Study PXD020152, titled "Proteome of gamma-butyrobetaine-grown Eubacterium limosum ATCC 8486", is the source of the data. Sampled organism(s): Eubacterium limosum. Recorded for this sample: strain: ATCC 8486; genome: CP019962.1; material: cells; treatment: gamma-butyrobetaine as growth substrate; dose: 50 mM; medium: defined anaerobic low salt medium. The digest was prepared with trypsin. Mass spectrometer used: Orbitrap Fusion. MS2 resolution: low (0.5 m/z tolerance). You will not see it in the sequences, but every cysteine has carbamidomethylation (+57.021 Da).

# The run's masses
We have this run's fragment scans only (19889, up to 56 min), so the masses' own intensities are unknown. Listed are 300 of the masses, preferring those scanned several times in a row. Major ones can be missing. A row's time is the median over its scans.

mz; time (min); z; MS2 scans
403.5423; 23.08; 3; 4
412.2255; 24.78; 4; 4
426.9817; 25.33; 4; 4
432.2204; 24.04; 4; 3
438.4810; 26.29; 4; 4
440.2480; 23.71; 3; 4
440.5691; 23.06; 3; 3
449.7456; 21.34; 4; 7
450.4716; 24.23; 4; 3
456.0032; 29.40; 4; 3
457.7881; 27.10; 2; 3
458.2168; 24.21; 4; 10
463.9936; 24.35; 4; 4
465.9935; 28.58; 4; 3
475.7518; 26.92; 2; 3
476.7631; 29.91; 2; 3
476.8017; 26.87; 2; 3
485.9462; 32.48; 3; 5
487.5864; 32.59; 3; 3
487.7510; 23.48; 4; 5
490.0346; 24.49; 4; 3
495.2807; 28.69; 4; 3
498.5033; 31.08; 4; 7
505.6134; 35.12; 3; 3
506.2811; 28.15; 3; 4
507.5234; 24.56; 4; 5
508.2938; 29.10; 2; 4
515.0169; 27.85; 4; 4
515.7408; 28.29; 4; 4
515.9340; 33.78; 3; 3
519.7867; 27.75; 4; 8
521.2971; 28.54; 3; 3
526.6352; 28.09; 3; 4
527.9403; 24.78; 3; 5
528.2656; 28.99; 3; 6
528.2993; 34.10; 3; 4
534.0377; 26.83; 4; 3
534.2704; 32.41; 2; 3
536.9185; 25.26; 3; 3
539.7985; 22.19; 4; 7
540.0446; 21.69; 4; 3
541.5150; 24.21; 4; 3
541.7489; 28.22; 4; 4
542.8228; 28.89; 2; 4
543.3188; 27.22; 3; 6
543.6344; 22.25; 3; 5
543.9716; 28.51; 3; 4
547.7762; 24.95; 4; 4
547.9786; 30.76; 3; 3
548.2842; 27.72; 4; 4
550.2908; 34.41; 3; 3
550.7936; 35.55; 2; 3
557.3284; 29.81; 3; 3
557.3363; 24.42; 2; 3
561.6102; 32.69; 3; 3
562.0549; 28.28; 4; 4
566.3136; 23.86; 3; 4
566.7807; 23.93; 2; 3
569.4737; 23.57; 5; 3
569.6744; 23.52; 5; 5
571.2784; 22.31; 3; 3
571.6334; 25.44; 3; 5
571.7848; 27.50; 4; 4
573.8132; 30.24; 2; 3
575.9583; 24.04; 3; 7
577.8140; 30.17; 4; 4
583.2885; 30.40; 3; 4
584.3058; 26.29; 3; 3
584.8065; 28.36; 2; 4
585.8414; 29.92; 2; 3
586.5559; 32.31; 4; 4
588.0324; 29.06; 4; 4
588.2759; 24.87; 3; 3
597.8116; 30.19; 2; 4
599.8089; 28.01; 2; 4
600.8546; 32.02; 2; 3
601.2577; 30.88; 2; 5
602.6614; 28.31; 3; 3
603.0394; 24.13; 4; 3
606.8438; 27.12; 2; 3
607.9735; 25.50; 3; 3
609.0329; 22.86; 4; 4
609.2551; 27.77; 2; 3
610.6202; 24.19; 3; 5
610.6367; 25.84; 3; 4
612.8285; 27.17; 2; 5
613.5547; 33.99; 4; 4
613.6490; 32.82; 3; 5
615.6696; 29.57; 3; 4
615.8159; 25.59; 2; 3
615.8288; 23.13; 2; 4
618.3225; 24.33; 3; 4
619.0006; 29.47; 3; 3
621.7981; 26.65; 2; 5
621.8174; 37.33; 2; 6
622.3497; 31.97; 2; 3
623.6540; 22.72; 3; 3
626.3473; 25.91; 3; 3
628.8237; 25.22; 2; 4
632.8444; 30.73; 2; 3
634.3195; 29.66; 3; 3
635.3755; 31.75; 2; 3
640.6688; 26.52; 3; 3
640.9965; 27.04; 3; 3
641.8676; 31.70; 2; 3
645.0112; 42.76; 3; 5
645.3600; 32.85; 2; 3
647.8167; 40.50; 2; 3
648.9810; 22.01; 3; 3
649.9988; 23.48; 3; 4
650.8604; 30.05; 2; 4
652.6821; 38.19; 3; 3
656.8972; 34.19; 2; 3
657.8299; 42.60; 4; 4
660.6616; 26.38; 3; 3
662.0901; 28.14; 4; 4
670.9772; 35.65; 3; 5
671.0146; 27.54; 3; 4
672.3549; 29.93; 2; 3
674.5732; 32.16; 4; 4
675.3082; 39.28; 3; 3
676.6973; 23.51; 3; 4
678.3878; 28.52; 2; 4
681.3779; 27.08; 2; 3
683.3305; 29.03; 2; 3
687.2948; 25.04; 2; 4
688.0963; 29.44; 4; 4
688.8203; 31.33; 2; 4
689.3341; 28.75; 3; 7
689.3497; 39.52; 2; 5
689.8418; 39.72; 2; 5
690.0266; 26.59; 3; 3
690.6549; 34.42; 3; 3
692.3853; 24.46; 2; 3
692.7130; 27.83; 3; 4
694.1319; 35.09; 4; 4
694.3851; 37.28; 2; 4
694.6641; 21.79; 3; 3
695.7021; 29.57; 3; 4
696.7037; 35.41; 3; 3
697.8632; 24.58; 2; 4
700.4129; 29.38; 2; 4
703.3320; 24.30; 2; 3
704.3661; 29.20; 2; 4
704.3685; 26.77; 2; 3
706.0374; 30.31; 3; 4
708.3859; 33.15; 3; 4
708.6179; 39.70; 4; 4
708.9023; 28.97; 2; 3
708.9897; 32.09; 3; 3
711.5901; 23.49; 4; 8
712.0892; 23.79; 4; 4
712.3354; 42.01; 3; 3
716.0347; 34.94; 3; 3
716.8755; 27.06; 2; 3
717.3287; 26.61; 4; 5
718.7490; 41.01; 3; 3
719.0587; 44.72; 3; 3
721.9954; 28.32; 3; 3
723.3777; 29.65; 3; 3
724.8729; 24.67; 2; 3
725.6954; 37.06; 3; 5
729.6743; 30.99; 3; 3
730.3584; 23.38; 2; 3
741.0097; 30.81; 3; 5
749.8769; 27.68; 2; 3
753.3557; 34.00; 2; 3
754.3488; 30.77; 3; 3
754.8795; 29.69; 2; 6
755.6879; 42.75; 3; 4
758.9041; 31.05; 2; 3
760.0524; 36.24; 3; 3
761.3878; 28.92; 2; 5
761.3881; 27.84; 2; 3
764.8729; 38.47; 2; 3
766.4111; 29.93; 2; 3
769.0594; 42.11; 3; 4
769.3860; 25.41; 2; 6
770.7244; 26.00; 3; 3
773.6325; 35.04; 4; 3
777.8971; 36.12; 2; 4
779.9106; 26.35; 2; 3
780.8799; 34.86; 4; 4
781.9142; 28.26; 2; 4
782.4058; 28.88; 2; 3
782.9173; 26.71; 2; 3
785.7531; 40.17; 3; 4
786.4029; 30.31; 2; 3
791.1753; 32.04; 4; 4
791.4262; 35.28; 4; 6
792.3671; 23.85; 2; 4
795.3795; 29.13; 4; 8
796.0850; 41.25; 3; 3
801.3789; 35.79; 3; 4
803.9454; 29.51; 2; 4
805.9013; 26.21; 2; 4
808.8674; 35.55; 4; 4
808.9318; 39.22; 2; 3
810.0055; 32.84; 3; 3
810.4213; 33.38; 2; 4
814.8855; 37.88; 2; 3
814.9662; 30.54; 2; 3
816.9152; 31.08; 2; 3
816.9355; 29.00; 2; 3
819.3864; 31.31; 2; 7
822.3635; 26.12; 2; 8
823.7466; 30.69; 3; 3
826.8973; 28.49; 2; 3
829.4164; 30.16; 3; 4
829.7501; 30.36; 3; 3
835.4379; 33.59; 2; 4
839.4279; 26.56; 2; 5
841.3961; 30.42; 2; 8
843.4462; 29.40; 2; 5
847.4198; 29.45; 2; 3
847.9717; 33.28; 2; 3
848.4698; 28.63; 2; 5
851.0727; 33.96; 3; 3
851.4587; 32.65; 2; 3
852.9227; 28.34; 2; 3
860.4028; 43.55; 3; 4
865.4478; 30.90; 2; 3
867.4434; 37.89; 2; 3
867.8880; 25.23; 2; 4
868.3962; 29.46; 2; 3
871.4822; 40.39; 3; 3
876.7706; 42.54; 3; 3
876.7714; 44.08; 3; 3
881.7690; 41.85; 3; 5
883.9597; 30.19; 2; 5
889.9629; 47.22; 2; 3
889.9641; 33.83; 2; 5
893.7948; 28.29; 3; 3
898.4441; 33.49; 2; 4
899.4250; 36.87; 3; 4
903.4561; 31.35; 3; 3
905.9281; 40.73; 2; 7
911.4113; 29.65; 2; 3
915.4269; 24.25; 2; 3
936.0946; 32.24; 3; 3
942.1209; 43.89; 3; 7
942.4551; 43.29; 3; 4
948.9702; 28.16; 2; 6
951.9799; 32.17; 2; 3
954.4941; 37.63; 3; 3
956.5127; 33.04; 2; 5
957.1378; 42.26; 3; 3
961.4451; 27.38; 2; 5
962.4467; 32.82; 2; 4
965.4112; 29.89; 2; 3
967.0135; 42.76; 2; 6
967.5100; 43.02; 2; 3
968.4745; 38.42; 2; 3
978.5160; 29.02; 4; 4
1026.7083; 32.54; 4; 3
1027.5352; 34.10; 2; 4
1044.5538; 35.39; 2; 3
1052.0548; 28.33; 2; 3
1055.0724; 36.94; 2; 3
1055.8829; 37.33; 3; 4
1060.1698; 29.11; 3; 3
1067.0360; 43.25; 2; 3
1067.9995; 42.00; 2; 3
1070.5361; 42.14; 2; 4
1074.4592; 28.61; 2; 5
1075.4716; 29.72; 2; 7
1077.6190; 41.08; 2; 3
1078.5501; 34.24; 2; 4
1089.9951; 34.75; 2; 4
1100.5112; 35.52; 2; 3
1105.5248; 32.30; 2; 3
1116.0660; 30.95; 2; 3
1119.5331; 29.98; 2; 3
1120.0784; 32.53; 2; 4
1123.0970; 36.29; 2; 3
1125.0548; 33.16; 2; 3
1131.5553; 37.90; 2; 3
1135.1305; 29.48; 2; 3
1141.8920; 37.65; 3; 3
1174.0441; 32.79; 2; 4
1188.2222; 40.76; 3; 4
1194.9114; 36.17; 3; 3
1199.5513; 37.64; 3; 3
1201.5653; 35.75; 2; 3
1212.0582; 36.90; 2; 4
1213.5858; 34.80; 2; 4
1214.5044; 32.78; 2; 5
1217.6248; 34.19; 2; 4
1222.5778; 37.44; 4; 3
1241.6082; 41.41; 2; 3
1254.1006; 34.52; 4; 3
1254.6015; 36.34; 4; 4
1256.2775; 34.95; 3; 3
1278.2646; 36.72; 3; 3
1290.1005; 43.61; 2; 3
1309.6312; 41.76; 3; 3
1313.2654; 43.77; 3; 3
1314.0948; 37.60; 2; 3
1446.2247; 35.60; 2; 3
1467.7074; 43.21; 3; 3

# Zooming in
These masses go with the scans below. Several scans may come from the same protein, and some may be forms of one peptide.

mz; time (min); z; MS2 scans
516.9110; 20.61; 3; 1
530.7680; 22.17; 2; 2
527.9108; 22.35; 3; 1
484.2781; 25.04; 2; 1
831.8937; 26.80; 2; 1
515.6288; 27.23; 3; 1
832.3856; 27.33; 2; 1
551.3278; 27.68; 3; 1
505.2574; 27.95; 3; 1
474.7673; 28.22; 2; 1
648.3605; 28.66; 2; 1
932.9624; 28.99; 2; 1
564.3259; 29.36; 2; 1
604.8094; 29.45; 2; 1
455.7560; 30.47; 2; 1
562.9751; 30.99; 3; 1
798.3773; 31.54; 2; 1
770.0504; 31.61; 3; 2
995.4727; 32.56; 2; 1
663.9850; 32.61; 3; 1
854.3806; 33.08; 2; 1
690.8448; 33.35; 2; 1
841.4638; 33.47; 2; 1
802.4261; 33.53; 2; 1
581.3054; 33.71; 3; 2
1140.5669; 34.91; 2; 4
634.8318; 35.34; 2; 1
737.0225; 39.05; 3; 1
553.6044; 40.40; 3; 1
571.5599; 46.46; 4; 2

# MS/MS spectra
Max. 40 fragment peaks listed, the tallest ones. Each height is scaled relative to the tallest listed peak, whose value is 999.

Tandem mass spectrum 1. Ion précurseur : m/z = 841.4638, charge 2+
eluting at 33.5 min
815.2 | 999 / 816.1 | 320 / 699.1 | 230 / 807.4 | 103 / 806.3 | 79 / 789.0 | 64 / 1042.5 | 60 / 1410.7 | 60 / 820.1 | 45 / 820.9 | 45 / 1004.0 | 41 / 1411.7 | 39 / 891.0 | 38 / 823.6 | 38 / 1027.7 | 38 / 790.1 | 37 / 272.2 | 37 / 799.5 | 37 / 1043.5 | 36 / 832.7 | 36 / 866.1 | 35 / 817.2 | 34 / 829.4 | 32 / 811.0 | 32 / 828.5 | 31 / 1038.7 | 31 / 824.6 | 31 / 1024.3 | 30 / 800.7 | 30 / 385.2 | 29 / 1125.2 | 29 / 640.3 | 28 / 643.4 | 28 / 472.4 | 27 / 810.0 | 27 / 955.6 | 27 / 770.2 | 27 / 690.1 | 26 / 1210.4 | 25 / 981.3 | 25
Fragment matches: 699.1 y13^2, 1042.5 y9, 1410.7 b14, 1411.7 b14 iso1, 272.2 y2, 1043.5 y9 iso1, 828.5 b9, 1038.7 b11-NH3, 385.2 y3, 640.3 b7, 955.6 y8
Rank 1: IGDPGSLSTNLELIPR
Confidence: good
Source protein: Collagen adhesin (B2M23_06050, A0AAC9W2M0)

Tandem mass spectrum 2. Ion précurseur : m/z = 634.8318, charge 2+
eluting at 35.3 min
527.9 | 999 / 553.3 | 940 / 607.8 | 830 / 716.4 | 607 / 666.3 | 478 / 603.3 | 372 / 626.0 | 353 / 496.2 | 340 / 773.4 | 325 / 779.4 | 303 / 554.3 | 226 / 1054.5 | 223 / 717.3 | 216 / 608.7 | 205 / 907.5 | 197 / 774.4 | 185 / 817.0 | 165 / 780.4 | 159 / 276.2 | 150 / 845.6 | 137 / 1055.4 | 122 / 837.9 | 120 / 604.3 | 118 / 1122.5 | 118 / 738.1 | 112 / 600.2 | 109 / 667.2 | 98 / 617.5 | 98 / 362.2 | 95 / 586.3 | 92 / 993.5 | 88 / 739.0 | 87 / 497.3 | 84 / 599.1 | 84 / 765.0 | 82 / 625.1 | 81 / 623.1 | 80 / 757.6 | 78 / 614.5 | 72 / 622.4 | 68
Fragment matches: 527.9 y9^2, 553.3 y5, 716.4 b6, 666.3 y6, 603.3 b5, 626.0 prec-H2O^2, 496.2 y4, 773.4 b7, 779.4 y7, 554.3 y5 iso1, 1054.5 y9, 717.3 b6 iso1, 907.5 y8, 774.4 b7 iso1, 780.4 y7 iso1, 276.2 y2, 1055.4 y9 iso1, 604.3 b5 iso1, 1122.5 b10, 667.2 y6 iso1, 362.2 b3, 586.3 b5-NH3, 993.5 b9, 497.3 y4 iso1
Rank 1: DVFQLIGGYEK
Confidence: firm
Source protein: Glycosyltransferase 2-like domain-containing protein (B2M23_07245, A0AAC9QTM3)

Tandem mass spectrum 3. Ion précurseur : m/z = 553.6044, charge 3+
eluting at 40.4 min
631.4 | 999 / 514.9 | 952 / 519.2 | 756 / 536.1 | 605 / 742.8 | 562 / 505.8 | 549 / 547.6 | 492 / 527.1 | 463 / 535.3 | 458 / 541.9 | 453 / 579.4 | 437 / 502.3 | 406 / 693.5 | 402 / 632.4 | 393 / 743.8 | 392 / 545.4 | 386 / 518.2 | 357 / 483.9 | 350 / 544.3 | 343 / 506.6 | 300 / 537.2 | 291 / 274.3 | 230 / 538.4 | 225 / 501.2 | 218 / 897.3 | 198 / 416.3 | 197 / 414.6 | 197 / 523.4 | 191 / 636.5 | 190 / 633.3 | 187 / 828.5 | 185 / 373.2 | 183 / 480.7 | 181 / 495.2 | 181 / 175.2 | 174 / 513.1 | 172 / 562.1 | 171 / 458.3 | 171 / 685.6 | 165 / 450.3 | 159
Fragment matches: 631.4 y5, 514.9 b9^2, 536.1 b5, 742.8 b13^2, 505.8 b9-H2O^2, 547.6 prec-H2O^3, 579.4 b10^2, 502.3 y4, 693.5 b12^2, 632.4 y5 iso1, 518.2 b5-H2O, 537.2 b5 iso1, 274.3 y2, 897.3 b8-H2O, 416.3 y7^2, 414.6 b7^2, 828.5 b7, 480.7 y8^2, 175.2 y1, 562.1 y9^2, 458.3 b8^2
Rank 1: N[Deamidated]GYTVYESIEDLVR
Confidence: good
Source protein: Pyrroline-5-carboxylate reductase (proC, A0AAC9QS26)

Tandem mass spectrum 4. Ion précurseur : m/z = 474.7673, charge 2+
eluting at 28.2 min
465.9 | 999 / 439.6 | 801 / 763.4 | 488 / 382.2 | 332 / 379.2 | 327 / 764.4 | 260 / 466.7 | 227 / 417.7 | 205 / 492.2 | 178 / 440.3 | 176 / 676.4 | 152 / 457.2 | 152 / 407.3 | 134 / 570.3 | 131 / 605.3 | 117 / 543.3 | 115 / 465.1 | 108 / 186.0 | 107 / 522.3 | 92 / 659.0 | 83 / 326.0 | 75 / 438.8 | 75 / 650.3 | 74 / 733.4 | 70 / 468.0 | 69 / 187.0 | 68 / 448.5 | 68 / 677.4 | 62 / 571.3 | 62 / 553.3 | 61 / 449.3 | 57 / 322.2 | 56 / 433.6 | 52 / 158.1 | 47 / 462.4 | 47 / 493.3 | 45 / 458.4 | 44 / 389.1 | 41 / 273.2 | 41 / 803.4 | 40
Fragment matches: 465.9 prec-H2O^2, 763.4 y7, 382.2 y7^2, 379.2 y3, 764.4 y7 iso1, 417.7 y8^2, 492.2 y4, 676.4 y6, 457.2 b5, 570.3 b6, 605.3 y5, 186.0 b2, 326.0 b4-H2O, 677.4 y6 iso1, 571.3 b6 iso1, 553.3 b6-NH3, 322.2 y2, 493.3 y4 iso1, 458.4 b5 iso1, 273.2 b3
Rank 1: NASALIGFR
Confidence: firm
Source protein: M18 family aminopeptidase (PTZ04_05035, A0ABT5UL42)

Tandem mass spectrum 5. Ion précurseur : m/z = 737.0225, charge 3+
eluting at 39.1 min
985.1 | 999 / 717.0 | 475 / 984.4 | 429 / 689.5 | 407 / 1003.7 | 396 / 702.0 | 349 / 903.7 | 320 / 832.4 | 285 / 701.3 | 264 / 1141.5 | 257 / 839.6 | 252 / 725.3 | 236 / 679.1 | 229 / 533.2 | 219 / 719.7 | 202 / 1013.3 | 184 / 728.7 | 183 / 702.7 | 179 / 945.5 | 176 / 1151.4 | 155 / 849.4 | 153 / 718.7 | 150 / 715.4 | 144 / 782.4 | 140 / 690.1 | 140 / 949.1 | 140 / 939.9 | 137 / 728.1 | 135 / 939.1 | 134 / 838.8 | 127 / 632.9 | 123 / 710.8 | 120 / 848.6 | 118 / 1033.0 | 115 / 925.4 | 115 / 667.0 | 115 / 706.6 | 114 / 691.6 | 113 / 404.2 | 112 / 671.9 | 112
Fragment matches: 689.5 b11^2, 1003.7 b17^2, 903.7 b15^2, 832.4 y8, 533.2 y5, 945.5 y9, 1151.4 b9, 782.4 b13^2, 939.1 b16^2, 838.8 b14^2, 632.9 b10^2, 404.2 y4
Rank 1: HLFYNETMDLIDALEAEGK
Confidence: firm
Source protein: Patatin family protein (B2M23_00615, A0AAC9QR41)

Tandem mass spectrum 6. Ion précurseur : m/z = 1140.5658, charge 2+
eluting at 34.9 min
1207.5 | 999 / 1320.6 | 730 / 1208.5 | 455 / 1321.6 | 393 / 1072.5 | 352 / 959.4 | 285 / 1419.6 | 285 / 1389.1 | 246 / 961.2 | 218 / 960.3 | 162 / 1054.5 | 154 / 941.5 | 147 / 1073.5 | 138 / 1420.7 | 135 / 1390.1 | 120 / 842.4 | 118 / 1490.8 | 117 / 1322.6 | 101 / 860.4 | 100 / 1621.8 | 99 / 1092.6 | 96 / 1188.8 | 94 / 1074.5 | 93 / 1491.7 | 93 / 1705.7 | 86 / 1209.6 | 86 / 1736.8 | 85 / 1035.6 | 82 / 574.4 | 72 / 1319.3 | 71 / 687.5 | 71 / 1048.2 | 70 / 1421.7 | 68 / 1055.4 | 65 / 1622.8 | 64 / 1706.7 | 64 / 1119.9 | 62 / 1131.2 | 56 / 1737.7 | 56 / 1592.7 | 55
Fragment matches: no ion series assigned
Rank 1: no confident match

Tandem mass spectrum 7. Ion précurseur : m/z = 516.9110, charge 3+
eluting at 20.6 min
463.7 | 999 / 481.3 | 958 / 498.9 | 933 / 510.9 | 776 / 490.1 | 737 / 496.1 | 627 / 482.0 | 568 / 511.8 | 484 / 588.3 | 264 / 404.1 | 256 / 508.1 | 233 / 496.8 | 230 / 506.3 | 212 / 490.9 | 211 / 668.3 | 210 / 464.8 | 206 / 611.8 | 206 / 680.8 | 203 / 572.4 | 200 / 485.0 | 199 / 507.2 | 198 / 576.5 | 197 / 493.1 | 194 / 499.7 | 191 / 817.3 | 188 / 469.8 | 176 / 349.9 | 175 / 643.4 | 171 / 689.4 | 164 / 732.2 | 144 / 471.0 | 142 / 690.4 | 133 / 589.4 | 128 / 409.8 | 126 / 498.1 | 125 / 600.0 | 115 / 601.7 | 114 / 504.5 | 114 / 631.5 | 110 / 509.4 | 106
Fragment matches: 481.3 b9^2, 510.9 prec-H2O^3, 588.3 y4, 404.1 b3, 572.4 b5, 817.3 y7, 689.4 y5, 732.2 b6, 589.4 y4 iso1, 631.5 b11^2
Rank 1: RSCPACGATYHIR
Confidence: firm
Source protein: Adenylate kinase (adk, A0AAC9QT25)

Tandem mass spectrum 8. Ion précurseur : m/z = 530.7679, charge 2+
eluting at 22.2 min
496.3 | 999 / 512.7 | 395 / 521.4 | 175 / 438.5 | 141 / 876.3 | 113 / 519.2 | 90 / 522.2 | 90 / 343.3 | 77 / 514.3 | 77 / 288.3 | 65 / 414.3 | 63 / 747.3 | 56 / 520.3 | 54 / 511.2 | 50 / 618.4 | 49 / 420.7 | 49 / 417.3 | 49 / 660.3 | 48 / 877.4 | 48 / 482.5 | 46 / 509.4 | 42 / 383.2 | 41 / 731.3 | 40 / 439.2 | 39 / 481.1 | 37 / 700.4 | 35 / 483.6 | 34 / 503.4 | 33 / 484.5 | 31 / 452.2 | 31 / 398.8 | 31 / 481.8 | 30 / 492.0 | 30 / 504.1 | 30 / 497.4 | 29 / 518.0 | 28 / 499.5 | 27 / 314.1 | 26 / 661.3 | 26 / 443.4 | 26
Fragment matches: 521.4 prec-H2O^2, 438.5 y7^2, 876.3 y7, 288.3 y2, 747.3 y6, 618.4 y5, 417.3 y3, 877.4 y7 iso1, 314.1 b3, 443.4 b4
Rank 1: ALEENSELR
Confidence: firm
Source protein: DNA polymerase III subunit alpha (B2M23_14060, A0AAC9QVN2)

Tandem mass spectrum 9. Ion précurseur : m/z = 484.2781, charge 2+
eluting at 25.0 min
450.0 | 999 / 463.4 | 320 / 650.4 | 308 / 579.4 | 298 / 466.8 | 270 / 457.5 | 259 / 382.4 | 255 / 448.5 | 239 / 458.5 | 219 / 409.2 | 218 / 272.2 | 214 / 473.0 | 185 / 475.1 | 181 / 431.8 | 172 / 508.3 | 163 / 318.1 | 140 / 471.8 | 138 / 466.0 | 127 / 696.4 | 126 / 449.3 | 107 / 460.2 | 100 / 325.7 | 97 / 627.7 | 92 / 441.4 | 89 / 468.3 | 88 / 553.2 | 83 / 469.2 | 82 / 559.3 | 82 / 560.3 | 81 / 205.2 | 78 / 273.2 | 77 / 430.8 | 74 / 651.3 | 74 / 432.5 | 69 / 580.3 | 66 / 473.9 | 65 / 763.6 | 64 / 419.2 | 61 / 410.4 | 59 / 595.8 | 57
Fragment matches: 650.4 y6, 579.4 y5, 382.4 y7^2, 409.2 y3, 272.2 y2, 508.3 y4, 318.1 b3, 696.4 b7, 460.2 b5, 325.7 y6^2, 559.3 b6, 205.2 b2, 651.3 y6 iso1, 580.3 y5 iso1
Rank 1: GFLAAVHPR
Confidence: firm
Source protein: M18 family aminopeptidase (PTZ04_05035, A0ABT5UL42)

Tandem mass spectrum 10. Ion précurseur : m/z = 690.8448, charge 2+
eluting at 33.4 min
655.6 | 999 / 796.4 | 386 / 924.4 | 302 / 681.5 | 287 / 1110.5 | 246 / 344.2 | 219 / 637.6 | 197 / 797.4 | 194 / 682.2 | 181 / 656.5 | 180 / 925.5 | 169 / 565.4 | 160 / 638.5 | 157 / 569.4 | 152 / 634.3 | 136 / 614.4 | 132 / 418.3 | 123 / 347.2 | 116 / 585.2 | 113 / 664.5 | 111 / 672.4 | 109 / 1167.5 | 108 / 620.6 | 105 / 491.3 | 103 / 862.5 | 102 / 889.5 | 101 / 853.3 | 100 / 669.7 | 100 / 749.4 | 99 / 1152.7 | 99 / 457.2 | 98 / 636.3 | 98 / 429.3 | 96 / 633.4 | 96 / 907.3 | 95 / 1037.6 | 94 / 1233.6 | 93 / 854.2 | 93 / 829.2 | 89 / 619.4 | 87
Fragment matches: 796.4 y7, 924.4 y8, 344.2 b3, 797.4 y7 iso1, 925.5 y8 iso1, 565.4 y5, 634.3 y11^2, 418.3 y4, 347.2 y3, 585.2 b5, 1152.7 y10, 457.2 b4, 636.3 y6, 429.3 a4, 1037.6 y9
Rank 1: LDDLQCAFASLK
Confidence: firm
Source protein: M18 family aminopeptidase (PTZ04_05035, A0ABT5UL42)

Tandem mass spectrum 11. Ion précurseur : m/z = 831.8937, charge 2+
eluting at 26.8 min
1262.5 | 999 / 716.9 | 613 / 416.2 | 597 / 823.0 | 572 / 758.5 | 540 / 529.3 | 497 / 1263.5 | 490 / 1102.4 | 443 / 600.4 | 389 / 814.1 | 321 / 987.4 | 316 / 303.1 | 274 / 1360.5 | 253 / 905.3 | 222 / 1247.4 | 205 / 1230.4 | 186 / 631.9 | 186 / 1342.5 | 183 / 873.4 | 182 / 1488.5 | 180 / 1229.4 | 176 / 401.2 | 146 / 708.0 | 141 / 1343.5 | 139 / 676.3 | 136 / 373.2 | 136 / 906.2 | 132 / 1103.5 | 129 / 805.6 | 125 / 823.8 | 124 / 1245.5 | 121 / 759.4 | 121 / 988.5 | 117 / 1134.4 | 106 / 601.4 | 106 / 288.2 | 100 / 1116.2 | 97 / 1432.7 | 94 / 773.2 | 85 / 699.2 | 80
Fragment matches: 1262.5 y11, 716.9 y13^2, 416.2 y3, 823.0 prec-H2O^2, 758.5 y7, 529.3 y4, 1263.5 y11 iso1, 1102.4 y10, 600.4 y5, 987.4 y9, 303.1 y2, 1360.5 b13, 905.3 b8, 1247.4 b12, 1230.4 b12-NH3, 631.9 y11^2, 1342.5 b13-H2O, 873.4 y8, 1488.5 b14, 1229.4 b12-H2O, 401.2 b4, 708.0 y13-H2O^2, 1343.5 b13-H2O iso1, 676.3 b6, 373.2 a4, 906.2 b8 iso1, 1103.5 y10 iso1, 1245.5 y11-NH3, 759.4 y7 iso1, 988.5 y9 iso1, 1134.4 b11, 601.4 y5 iso1, 288.2 b3, 1432.7 y13, 773.2 b7-NH3
Rank 1: TEGICDNDGTALIQR
Confidence: firm
Source protein: Adenylate kinase (adk, A0AAC9QT25)

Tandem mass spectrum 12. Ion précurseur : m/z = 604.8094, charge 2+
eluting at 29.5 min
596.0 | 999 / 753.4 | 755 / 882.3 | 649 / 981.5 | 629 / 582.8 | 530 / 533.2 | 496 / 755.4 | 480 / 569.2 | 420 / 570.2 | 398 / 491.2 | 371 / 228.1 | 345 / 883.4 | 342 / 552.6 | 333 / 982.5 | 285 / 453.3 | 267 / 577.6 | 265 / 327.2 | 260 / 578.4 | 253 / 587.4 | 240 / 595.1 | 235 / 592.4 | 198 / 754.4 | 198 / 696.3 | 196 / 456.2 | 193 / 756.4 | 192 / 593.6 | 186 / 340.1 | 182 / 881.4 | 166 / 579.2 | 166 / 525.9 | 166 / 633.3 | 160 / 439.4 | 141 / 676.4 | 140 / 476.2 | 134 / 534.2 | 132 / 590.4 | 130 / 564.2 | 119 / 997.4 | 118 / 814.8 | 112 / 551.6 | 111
Fragment matches: 596.0 prec-H2O^2, 753.4 y7, 882.3 y8, 981.5 y9, 533.2 y5, 491.2 y9^2, 228.1 b2, 883.4 y8 iso1, 982.5 y9 iso1, 327.2 b3, 754.4 y7 iso1, 696.3 y6, 456.2 b4, 676.4 b6, 476.2 y4, 534.2 y5 iso1
Rank 1: LNVEGYGGMLR
Confidence: firm
Source protein: M18 family aminopeptidase (PTZ04_05035, A0ABT5UL42)

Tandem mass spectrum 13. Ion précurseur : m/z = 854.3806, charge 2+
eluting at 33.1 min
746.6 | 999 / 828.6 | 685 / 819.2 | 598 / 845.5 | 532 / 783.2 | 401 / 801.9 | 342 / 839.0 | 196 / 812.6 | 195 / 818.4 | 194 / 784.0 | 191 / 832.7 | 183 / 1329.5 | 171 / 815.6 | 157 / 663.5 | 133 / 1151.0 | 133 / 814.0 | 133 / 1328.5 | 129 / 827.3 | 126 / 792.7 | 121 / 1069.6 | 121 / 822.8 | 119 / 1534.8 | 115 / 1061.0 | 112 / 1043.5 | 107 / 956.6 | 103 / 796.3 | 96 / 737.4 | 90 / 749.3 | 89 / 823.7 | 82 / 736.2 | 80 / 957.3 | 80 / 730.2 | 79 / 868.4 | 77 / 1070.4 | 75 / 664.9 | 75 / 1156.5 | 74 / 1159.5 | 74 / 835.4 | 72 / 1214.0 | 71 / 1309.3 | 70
Fragment matches: 746.6 y12^2, 845.5 prec-H2O^2, 801.9 y13-H2O^2, 663.5 y5, 1328.5 y11, 1069.6 y8, 737.4 y12-H2O^2, 749.3 b7-H2O, 1070.4 y8 iso1, 664.9 y11^2, 1156.5 y9
Rank 1: SEYN[Deamidated]GSQDYDFILR
Confidence: fair
Source protein: Glycosyltransferase 2-like domain-containing protein (B2M23_07245, A0AAC9QTM3), if the peptide is right

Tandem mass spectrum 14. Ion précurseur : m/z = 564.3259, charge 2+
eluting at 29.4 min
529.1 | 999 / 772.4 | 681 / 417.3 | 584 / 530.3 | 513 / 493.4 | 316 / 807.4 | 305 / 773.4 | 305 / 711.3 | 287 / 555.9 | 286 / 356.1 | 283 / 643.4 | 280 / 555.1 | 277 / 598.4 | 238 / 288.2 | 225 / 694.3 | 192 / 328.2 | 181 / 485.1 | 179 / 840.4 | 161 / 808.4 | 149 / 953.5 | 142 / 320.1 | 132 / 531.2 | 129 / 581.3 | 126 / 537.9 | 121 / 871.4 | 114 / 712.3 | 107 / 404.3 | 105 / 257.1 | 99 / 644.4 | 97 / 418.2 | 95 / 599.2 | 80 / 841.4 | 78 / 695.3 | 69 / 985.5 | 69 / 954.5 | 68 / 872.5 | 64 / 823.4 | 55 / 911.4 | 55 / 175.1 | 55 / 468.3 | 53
Fragment matches: 529.1 y9^2, 772.4 y6, 417.3 y3, 493.4 y8^2, 773.4 y6 iso1, 711.3 b7, 356.1 b4, 643.4 y5, 555.1 prec-H2O^2, 598.4 b6, 288.2 y2, 694.3 b7-NH3, 328.2 a4, 485.1 b5, 840.4 b8, 953.5 b9, 581.3 b6-NH3, 871.4 y7, 712.3 b7 iso1, 257.1 b3, 644.4 y5 iso1, 418.2 y3 iso1, 599.2 b6 iso1, 841.4 b8 iso1, 695.3 b7-NH3 iso1, 985.5 y8, 954.5 b9 iso1, 872.5 y7 iso1, 823.4 b8-NH3, 175.1 y1, 468.3 b5-NH3
Rank 1: AANVELIEIR
Confidence: firm
Source protein: BMC domain-containing protein (B2M23_06205, A0A0U3FCA1)

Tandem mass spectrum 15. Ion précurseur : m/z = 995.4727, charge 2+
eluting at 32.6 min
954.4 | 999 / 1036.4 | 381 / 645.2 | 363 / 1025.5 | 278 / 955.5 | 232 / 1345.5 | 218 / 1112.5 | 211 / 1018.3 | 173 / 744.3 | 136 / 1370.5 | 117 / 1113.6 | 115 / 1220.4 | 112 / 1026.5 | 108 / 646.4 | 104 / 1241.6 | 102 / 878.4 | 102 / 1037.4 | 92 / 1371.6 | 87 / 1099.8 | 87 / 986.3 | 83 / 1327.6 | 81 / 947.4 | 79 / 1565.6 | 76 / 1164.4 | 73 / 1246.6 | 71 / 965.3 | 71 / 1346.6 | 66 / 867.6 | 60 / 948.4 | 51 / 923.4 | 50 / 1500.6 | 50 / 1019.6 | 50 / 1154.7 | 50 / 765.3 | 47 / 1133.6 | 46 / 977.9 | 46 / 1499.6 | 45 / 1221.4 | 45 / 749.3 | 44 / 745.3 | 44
Fragment matches: 954.4 y8, 1036.4 b9, 645.2 y5, 1025.5 y9, 955.5 y8 iso1, 1345.5 b12, 1112.5 y10, 1018.3 b9-H2O, 744.3 y6, 1370.5 y12, 1113.6 y10 iso1, 1026.5 y9 iso1, 646.4 y5 iso1, 1241.6 y11, 878.4 b7, 1037.4 b9 iso1, 1371.6 y12 iso1, 986.3 prec-H2O^2, 1327.6 b12-H2O, 947.4 b8-H2O, 1565.6 b14, 1246.6 b11, 965.3 b8, 1346.6 b12 iso1, 1500.6 y13 iso1, 1133.6 b10, 1499.6 y13, 749.3 b6, 745.3 y6 iso1
Rank 1: IDVYEEESAPLVGYYDK
Confidence: firm
Source protein: Adenylate kinase (adk, A0AAC9QT25)

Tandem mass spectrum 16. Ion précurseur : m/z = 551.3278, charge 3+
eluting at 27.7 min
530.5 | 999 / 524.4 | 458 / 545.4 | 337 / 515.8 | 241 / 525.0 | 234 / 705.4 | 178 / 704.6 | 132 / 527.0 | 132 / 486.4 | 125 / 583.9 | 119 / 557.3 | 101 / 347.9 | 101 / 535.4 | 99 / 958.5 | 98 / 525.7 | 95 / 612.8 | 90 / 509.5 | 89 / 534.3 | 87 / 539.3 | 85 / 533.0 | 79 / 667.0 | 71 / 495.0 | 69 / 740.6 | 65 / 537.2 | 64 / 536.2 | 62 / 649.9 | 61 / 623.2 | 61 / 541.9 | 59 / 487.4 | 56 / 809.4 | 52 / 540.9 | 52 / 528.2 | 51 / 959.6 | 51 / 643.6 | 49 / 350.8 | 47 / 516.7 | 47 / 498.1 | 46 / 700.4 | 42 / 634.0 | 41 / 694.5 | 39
Fragment matches: 530.5 b4, 545.4 prec-H2O^3, 486.4 y4, 583.9 b10^2, 557.3 y5, 347.9 y6^2, 958.5 b8, 539.3 y5-H2O or b9-H2O^2, 667.0 y12^2, 809.4 y7, 959.6 b8 iso1, 643.6 b5, 694.5 y6
Rank 1: YRPLLTVDHAVIVR
Confidence: firm
Source protein: DNA polymerase III subunit alpha (B2M23_14060, A0AAC9QVN2)

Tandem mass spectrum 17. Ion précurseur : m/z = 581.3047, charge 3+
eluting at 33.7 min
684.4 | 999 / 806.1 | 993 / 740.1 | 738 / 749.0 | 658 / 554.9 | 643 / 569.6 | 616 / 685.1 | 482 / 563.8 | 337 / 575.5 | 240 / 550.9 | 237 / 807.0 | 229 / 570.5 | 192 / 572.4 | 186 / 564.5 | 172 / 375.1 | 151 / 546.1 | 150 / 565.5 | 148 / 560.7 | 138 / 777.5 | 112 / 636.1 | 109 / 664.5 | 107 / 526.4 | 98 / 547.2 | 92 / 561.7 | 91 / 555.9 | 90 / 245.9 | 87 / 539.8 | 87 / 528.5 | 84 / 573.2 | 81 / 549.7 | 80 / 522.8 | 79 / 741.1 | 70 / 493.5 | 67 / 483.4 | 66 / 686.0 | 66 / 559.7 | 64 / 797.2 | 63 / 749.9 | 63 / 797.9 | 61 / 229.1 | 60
Fragment matches: 684.4 y12^2, 806.1 y14^2, 749.0 y13^2, 575.5 prec-H2O^3, 375.1 b3, 777.5 y7, 636.1 y11^2, 664.5 y6, 245.9 b2, 539.8 b9^2, 522.8 y9^2, 483.4 b8^2, 797.2 y14-H2O^2, 229.1 b2-NH3
Rank 1: MNEPLNHELLSFIGK
Confidence: firm
Source protein: M18 family aminopeptidase (PTZ04_05035, A0ABT5UL42)

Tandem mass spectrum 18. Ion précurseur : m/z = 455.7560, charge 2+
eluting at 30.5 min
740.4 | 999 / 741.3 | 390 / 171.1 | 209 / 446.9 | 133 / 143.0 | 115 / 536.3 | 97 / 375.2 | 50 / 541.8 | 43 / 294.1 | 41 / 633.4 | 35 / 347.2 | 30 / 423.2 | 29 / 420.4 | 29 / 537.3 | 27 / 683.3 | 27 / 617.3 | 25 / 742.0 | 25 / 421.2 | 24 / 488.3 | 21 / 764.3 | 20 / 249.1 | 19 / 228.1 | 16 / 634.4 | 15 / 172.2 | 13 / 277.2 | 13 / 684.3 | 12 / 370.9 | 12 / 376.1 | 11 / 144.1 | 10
Fragment matches: 740.4 y6, 741.3 y6 iso1, 171.1 b2, 446.9 prec-H2O^2, 143.0 a2, 536.3 y4, 375.2 b4, 294.1 y2, 347.2 a4, 423.2 y3, 420.4 y7^2, 537.3 y4 iso1, 683.3 y5, 617.3 b6, 488.3 b5, 764.3 b7, 228.1 b3, 684.3 y5 iso1, 376.1 b4 iso1
Rank 1: AVGFIEFK
Confidence: firm
Source protein: BMC domain-containing protein (B2M23_06205, A0A0U3FCA1)

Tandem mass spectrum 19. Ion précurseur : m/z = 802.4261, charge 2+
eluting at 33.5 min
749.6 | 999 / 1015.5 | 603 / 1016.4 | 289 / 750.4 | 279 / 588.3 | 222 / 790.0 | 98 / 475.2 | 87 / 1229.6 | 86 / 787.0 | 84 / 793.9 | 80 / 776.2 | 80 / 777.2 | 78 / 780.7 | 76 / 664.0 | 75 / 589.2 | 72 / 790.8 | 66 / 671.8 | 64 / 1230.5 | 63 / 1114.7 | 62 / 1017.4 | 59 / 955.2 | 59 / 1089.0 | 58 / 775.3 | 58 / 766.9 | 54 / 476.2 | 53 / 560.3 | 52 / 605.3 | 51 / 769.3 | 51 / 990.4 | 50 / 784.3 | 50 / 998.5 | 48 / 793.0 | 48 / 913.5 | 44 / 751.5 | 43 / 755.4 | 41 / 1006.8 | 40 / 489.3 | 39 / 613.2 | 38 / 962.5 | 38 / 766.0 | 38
Fragment matches: 1015.5 y9, 1016.4 y9 iso1, 588.3 b5, 1229.6 y11, 793.9 prec-NH3^2, 589.2 b5 iso1, 671.8 y12^2, 1230.5 y11 iso1, 1114.7 y10, 476.2 y4, 560.3 a5, 605.3 y5, 793.0 prec-H2O^2, 489.3 b4
Rank 1: LFIDVPEAIENTNK selected as M+1
Confidence: good
Source protein: DNA polymerase III subunit alpha (B2M23_14060, A0AAC9QVN2)

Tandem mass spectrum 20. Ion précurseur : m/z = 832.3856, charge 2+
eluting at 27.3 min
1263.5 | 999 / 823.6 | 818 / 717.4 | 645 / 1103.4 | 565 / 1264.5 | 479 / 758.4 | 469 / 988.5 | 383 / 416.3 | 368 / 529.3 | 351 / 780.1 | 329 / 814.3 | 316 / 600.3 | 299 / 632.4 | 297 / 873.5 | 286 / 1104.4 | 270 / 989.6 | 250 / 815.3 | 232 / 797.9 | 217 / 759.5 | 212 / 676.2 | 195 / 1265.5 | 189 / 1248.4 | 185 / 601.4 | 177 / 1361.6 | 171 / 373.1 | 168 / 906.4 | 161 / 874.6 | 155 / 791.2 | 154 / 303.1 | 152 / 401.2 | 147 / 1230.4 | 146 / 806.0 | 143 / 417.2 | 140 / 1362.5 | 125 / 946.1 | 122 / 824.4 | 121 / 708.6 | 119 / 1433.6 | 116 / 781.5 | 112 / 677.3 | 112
Relative to scan 11, the neutral mass is about 0.98 Da heavier. Shared peaks include scan 11's y2, y3, y4, y5, y7, y8, y11^2 and y13^2.
Fragment matches: 1263.5 y11, 823.6 prec-H2O^2, 717.4 y13^2, 1103.4 y10, 1264.5 y11 iso1, 758.4 y7, 988.5 y9, 416.3 y3, 529.3 y4, 600.3 y5, 632.4 y11^2, 873.5 y8, 1104.4 y10 iso1, 989.6 y9 iso1, 759.5 y7 iso1, 676.2 b6, 1248.4 b12, 1361.6 b13, 373.1 a4, 906.4 b8, 874.6 y8 iso1, 791.2 b7, 303.1 y2, 401.2 b4, 1230.4 b12-H2O, 417.2 y3 iso1, 1362.5 b13 iso1, 1433.6 y13, 677.3 b6 iso1
Rank 1: TEGICDN[Deamidated]DGTALIQR
Confidence: firm
Source protein: Adenylate kinase (adk, A0AAC9QT25)

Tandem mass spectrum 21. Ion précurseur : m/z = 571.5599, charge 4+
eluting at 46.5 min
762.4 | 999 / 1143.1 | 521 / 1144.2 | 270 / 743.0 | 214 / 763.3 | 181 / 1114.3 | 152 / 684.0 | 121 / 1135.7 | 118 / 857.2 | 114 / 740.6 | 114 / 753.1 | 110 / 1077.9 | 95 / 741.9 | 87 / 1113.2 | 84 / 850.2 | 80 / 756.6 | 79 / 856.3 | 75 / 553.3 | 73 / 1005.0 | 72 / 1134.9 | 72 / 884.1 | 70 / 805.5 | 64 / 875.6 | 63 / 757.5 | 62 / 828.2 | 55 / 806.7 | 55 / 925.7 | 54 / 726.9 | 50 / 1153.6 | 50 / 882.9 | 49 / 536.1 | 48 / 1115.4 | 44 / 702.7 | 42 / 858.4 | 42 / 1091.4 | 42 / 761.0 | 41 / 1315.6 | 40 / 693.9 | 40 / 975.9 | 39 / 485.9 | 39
Fragment matches: no ion series assigned
Rank 1: no reliable match

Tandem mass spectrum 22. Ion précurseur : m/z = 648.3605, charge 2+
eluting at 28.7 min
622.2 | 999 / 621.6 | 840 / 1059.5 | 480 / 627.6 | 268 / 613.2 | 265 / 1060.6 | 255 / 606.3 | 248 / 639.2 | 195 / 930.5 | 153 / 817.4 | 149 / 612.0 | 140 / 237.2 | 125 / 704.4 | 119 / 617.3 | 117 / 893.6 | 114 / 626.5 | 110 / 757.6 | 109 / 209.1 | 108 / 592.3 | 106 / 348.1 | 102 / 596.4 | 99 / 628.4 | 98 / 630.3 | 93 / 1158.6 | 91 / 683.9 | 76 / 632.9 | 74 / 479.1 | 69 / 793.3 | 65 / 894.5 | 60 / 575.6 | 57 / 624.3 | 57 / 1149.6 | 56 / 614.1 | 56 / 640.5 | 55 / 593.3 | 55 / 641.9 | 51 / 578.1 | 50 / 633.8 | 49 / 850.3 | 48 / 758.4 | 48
Fragment matches: 1059.5 y9, 1060.6 y9 iso1, 639.2 prec-H2O^2, 930.5 y8, 817.4 y7, 237.2 b2, 704.4 y6, 617.3 y5, 209.1 a2, 592.3 b5, 348.1 b3-H2O, 1158.6 y10, 479.1 b4, 1149.6 b10, 593.3 b5 iso1, 850.3 b8
Rank 1: HVEIISGNWIK
Confidence: firm
Source protein: Glycosyltransferase 2-like domain-containing protein (B2M23_07245, A0AAC9QTM3)

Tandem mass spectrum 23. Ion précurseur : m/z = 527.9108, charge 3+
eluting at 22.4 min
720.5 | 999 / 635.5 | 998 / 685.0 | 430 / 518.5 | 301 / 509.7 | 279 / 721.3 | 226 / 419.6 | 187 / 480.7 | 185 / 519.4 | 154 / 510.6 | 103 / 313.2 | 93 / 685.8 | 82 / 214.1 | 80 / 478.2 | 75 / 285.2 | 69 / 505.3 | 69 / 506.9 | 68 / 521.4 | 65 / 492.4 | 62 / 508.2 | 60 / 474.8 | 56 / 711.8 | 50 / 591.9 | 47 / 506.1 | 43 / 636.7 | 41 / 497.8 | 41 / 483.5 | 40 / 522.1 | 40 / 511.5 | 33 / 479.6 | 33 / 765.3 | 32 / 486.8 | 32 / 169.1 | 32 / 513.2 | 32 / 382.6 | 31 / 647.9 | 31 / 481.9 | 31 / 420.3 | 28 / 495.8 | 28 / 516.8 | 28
Fragment matches: 720.5 y12^2, 635.5 y10^2, 685.0 y11^2, 518.5 y4, 419.6 y6^2, 480.7 y12^3, 313.2 b4, 214.1 b3, 591.9 y9^2
Rank 1: AAAVSDDDYREVDR
Confidence: good
Source protein: Pyrroline-5-carboxylate reductase (proC, A0AAC9QS26)

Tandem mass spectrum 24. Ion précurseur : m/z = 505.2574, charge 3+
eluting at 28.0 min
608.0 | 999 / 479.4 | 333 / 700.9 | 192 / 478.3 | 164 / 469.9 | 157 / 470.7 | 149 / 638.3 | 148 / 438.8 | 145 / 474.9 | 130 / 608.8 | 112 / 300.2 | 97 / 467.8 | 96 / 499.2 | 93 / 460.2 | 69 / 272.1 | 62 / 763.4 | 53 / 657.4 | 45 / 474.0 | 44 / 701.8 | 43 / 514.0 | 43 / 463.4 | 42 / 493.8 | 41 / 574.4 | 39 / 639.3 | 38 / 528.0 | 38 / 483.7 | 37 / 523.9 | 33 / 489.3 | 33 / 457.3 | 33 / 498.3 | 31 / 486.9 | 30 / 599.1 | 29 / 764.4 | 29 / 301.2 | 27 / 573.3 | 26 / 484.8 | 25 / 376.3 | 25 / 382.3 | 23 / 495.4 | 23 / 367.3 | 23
Fragment matches: 608.0 y11^2, 700.9 y12^2, 300.2 b2, 467.8 y12^3, 499.2 prec-H2O^3, 460.2 y4, 486.9 y8^2, 573.3 y5
Rank 1: IWGANHDFISTPR
Confidence: firm
Source protein: M18 family aminopeptidase (PTZ04_05035, A0ABT5UL42)

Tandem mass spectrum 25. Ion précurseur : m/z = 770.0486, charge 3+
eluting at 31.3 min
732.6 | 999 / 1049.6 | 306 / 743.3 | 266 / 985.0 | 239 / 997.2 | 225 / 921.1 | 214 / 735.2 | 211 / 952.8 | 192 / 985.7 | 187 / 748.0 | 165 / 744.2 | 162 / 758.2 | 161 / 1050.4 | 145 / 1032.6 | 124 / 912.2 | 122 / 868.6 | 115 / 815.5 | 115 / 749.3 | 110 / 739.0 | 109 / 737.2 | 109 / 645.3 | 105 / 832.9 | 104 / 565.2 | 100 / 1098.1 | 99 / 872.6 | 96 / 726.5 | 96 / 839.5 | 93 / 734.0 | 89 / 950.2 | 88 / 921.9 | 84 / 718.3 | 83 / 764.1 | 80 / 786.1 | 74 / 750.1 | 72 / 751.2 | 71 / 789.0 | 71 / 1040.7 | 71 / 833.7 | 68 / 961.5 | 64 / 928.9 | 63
Fragment matches: 732.6 y21^3, 1049.6 y20^2, 985.0 y19^2, 921.1 y17^2, 1032.6 y10, 737.2 y7, 565.2 y5, 1098.1 y21^2, 872.6 b17^2, 839.5 y16^2, 764.1 prec-H2O^3, 789.0 y15^2, 1040.7 y20-H2O^2, 961.5 y9
Rank 1: IPEGAYTGFQIVASHGDSPSFK
Confidence: firm
Source protein: M18 family aminopeptidase (PTZ04_05035, A0ABT5UL42)

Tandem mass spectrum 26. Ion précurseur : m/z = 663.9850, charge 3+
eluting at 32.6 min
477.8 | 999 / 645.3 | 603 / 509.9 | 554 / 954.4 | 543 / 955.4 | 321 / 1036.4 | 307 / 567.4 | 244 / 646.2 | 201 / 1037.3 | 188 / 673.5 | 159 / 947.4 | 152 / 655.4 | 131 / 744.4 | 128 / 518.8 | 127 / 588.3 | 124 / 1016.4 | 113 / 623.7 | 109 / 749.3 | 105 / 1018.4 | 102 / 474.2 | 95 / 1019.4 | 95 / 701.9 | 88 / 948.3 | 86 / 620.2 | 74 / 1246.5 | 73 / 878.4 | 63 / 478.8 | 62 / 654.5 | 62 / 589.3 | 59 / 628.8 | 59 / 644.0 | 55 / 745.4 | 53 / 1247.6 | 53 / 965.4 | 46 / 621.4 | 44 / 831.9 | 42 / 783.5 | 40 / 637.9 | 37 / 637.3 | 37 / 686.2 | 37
Same neutral mass as scan 15, in a different charge state and at about the same time. Shared peaks include scan 15's b6, b7, b8, b9, b11, y5, y6 and y8.
Fragment matches: 477.8 y8^2, 645.3 y5, 509.9 b9-H2O^2, 954.4 y8, 955.4 y8 iso1, 1036.4 b9, 567.4 b10^2, 646.2 y5 iso1, 1037.3 b9 iso1, 673.5 b12^2, 947.4 b8-H2O, 744.4 y6, 518.8 b9^2, 588.3 y4, 623.7 b11^2, 749.3 b6, 1018.4 b9-H2O, 474.2 b8-H2O^2 or b4-NH3, 701.9 b13^2, 948.3 b8-H2O iso1, 620.2 b5, 1246.5 b11, 878.4 b7, 589.3 y4 iso1, 745.4 y6 iso1, 1247.6 b11 iso1, 965.4 b8, 831.9 y14^2, 783.5 b14^2, 686.2 y12^2
Rank 1: IDVYEEESAPLVGYYDK
Confidence: firm
Source protein: Adenylate kinase (adk, A0AAC9QT25)

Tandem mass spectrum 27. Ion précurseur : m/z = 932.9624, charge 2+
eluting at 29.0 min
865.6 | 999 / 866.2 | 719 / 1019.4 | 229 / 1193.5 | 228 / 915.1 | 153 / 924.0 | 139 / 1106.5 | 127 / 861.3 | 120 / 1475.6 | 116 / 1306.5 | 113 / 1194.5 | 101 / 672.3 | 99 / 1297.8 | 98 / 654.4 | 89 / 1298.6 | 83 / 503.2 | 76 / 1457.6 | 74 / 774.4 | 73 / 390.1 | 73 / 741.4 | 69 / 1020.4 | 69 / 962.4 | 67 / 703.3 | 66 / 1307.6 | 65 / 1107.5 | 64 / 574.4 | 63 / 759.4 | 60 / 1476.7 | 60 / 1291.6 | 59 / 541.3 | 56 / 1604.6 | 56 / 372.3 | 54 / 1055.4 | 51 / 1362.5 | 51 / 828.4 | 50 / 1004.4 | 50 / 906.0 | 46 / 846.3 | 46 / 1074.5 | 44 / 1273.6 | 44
Fragment matches: 1019.4 y10, 1193.5 y12, 924.0 prec-H2O^2, 1106.5 y11, 861.3 y8, 1475.6 b16, 1306.5 y13, 1194.5 y12 iso1, 672.3 b7, 654.4 b7-H2O, 503.2 y4, 1457.6 b16-H2O, 774.4 y7, 390.1 y3, 741.4 b8-H2O, 1020.4 y10 iso1, 962.4 y9, 703.3 y6, 1307.6 y13 iso1, 1107.5 y11 iso1, 574.4 y5, 759.4 b8, 1476.7 b16 iso1, 1291.6 b14, 541.3 b6-H2O, 1604.6 b17, 372.3 y3-H2O, 1362.5 b15, 828.4 b9-H2O, 1004.4 b11, 846.3 b9, 1074.5 b12-NH3, 1273.6 b14-H2O
Rank 1: GSAETLLSSGTSAEALENK
Confidence: firm
Source protein: Pyrroline-5-carboxylate reductase (proC, A0AAC9QS26)

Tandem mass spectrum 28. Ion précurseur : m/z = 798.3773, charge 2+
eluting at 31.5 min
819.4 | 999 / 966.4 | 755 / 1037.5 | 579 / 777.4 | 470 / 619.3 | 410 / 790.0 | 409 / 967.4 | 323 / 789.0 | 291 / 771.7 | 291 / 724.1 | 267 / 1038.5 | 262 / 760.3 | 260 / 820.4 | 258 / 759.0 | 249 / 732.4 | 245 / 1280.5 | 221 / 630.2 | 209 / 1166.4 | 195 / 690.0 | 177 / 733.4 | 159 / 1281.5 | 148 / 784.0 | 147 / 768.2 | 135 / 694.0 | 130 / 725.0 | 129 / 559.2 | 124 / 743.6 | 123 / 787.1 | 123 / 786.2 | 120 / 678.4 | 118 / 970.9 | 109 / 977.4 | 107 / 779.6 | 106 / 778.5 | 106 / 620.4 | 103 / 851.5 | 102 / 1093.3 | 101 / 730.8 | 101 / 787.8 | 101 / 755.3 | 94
Fragment matches: 819.4 y7, 966.4 y8, 1037.5 y9, 777.4 b7, 619.3 y5, 967.4 y8 iso1, 1038.5 y9 iso1, 760.3 b7-NH3, 820.4 y7 iso1, 732.4 y6, 1280.5 y11, 630.2 b6, 1166.4 y10, 1281.5 y11 iso1, 559.2 b5, 977.4 b9, 778.5 b7 iso1, 620.4 y5 iso1
Rank 1: TDVNEAFSLDEDLK
Confidence: firm
Source protein: Glycosyltransferase 2-like domain-containing protein (B2M23_07245, A0AAC9QTM3)

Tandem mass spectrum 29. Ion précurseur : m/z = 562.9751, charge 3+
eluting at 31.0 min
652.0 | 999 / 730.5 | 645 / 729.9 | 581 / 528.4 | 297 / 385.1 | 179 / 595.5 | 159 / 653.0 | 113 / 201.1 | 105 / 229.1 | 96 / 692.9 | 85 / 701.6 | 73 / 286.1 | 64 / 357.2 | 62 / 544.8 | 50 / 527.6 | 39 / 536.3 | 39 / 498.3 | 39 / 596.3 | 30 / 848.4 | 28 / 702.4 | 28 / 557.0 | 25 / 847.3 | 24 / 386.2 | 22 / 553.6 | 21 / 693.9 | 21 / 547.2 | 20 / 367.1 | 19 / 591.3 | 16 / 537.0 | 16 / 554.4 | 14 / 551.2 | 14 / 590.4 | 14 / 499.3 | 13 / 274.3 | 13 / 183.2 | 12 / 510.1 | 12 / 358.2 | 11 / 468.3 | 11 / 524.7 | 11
Fragment matches: 652.0 y12^2, 729.9 y14^2, 385.1 b4, 595.5 y11^2, 201.1 a2, 229.1 b2, 701.6 y13^2, 286.1 b3, 357.2 a4, 544.8 y10^2, 498.3 b5, 557.0 prec-H2O^3, 386.2 b4 iso1, 499.3 b5 iso1
Rank 1: DLGVITSYSVIASPHK
Confidence: good
Source protein: BMC domain-containing protein (B2M23_06205, A0A0U3FCA1)

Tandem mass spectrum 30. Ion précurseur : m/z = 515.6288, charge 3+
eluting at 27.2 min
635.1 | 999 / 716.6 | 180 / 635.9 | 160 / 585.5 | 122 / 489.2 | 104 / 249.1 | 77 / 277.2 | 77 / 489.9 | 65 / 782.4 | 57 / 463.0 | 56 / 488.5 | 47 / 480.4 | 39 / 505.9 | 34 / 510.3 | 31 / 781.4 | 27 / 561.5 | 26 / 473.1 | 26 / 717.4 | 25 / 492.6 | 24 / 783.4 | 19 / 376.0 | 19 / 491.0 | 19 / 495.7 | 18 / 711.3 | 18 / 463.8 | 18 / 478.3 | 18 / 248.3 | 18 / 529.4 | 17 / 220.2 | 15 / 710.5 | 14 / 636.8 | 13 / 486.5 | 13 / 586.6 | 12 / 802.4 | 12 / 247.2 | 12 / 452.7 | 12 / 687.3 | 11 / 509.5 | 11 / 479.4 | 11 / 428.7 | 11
Fragment matches: 635.1 y11^2, 716.6 y12^2, 585.5 y10^2, 489.2 b4, 249.1 a2, 277.2 b2, 473.1 y4-NH3
Rank 1: IYVLRPESPIETK
Confidence: firm
Source protein: Patatin family protein (B2M23_00615, A0AAC9QR41)

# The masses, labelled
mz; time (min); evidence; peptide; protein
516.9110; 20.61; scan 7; RSCPACGATYHIR; adk
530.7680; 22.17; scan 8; ALEENSELR; DNA polymerase III subunit alpha (A0AAC9QVN2)
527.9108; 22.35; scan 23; AAAVSDDDYREVDR; proC
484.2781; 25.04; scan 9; GFLAAVHPR; M18 family aminopeptidase (A0ABT5UL42)
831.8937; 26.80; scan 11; TEGICDNDGTALIQR; adk
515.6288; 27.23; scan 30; IYVLRPESPIETK; Patatin family protein (A0AAC9QR41)
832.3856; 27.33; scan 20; TEGICDN[Deamidated]DGTALIQR; adk
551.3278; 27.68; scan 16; YRPLLTVDHAVIVR; DNA polymerase III subunit alpha (A0AAC9QVN2)
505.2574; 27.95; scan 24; IWGANHDFISTPR; M18 family aminopeptidase (A0ABT5UL42)
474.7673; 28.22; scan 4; NASALIGFR; M18 family aminopeptidase (A0ABT5UL42)
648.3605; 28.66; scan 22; HVEIISGNWIK; Glycosyltransferase 2-like domain-containing protein (A0AAC9QTM3)
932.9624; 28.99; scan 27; GSAETLLSSGTSAEALENK; proC
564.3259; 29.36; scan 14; AANVELIEIR; BMC domain-containing protein (A0A0U3FCA1)
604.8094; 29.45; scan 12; LNVEGYGGMLR; M18 family aminopeptidase (A0ABT5UL42)
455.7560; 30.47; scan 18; AVGFIEFK; BMC domain-containing protein (A0A0U3FCA1)
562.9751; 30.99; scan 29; DLGVITSYSVIASPHK; BMC domain-containing protein (A0A0U3FCA1)
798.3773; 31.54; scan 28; TDVNEAFSLDEDLK; Glycosyltransferase 2-like domain-containing protein (A0AAC9QTM3)
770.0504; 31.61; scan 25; IPEGAYTGFQIVASHGDSPSFK; M18 family aminopeptidase (A0ABT5UL42)
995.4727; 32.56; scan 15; IDVYEEESAPLVGYYDK; adk
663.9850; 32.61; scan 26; IDVYEEESAPLVGYYDK; adk
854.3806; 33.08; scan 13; SEYN[Deamidated]GSQDYDFILR (uncertain); Glycosyltransferase 2-like domain-containing protein (A0AAC9QTM3), if the peptide is right
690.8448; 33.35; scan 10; LDDLQCAFASLK; M18 family aminopeptidase (A0ABT5UL42)
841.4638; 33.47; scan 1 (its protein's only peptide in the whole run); IGDPGSLSTNLELIPR; Collagen adhesin (A0AAC9W2M0) (rests on one peptide)
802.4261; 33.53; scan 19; LFIDVPEAIENTNK selected as M+1; DNA polymerase III subunit alpha (A0AAC9QVN2)
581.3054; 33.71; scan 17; MNEPLNHELLSFIGK; M18 family aminopeptidase (A0ABT5UL42)
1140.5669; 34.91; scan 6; unlabelled; -
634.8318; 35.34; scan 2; DVFQLIGGYEK; Glycosyltransferase 2-like domain-containing protein (A0AAC9QTM3)
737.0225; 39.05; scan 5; HLFYNETMDLIDALEAEGK; Patatin family protein (A0AAC9QR41)
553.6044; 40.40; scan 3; N[Deamidated]GYTVYESIEDLVR; proC
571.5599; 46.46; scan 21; unlabelled; -

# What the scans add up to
- Scans 2, 22 and 28: 3 peptides of Glycosyltransferase 2-like domain-containing protein (B2M23_07245, A0AAC9QTM3). These scans cover residues 90-103, 547-557 and 634-644 of its 716 residues. Scan 13 may belong here too.
- Scans 3, 23 and 27: 3 peptides of Pyrroline-5-carboxylate reductase (proC, A0AAC9QS26). These scans cover residues 48-61, 135-148 and 209-227 of its 268 residues.
- Scans 4, 9, 10, 12, 17, 24 and 25: 7 peptides of M18 family aminopeptidase (PTZ04_05035, A0ABT5UL42). These scans cover residues 1-15, 57-87, 103-113 and 215-248 of its 436 residues.
- Scans 5 and 30: 2 peptides of Patatin family protein (B2M23_00615, A0AAC9QR41). These scans cover residues 219-250 of its 283 residues.
- Scans 7, 11, 15, 20 and 26: 3 peptides of Adenylate kinase (adk, A0AAC9QT25). These scans cover residues 128-140, 146-160 and 172-188 of its 216 residues.
- Scans 8, 16 and 19: 3 peptides of DNA polymerase III subunit alpha (B2M23_14060, A0AAC9QVN2). These scans cover residues 255-268, 474-482 and 1042-1055 of its 1172 residues.
- Scans 14, 18 and 29: 3 peptides of BMC domain-containing protein (B2M23_06205, A0A0U3FCA1). These scans cover residues 4-11, 118-127 and 160-175 of its 182 residues.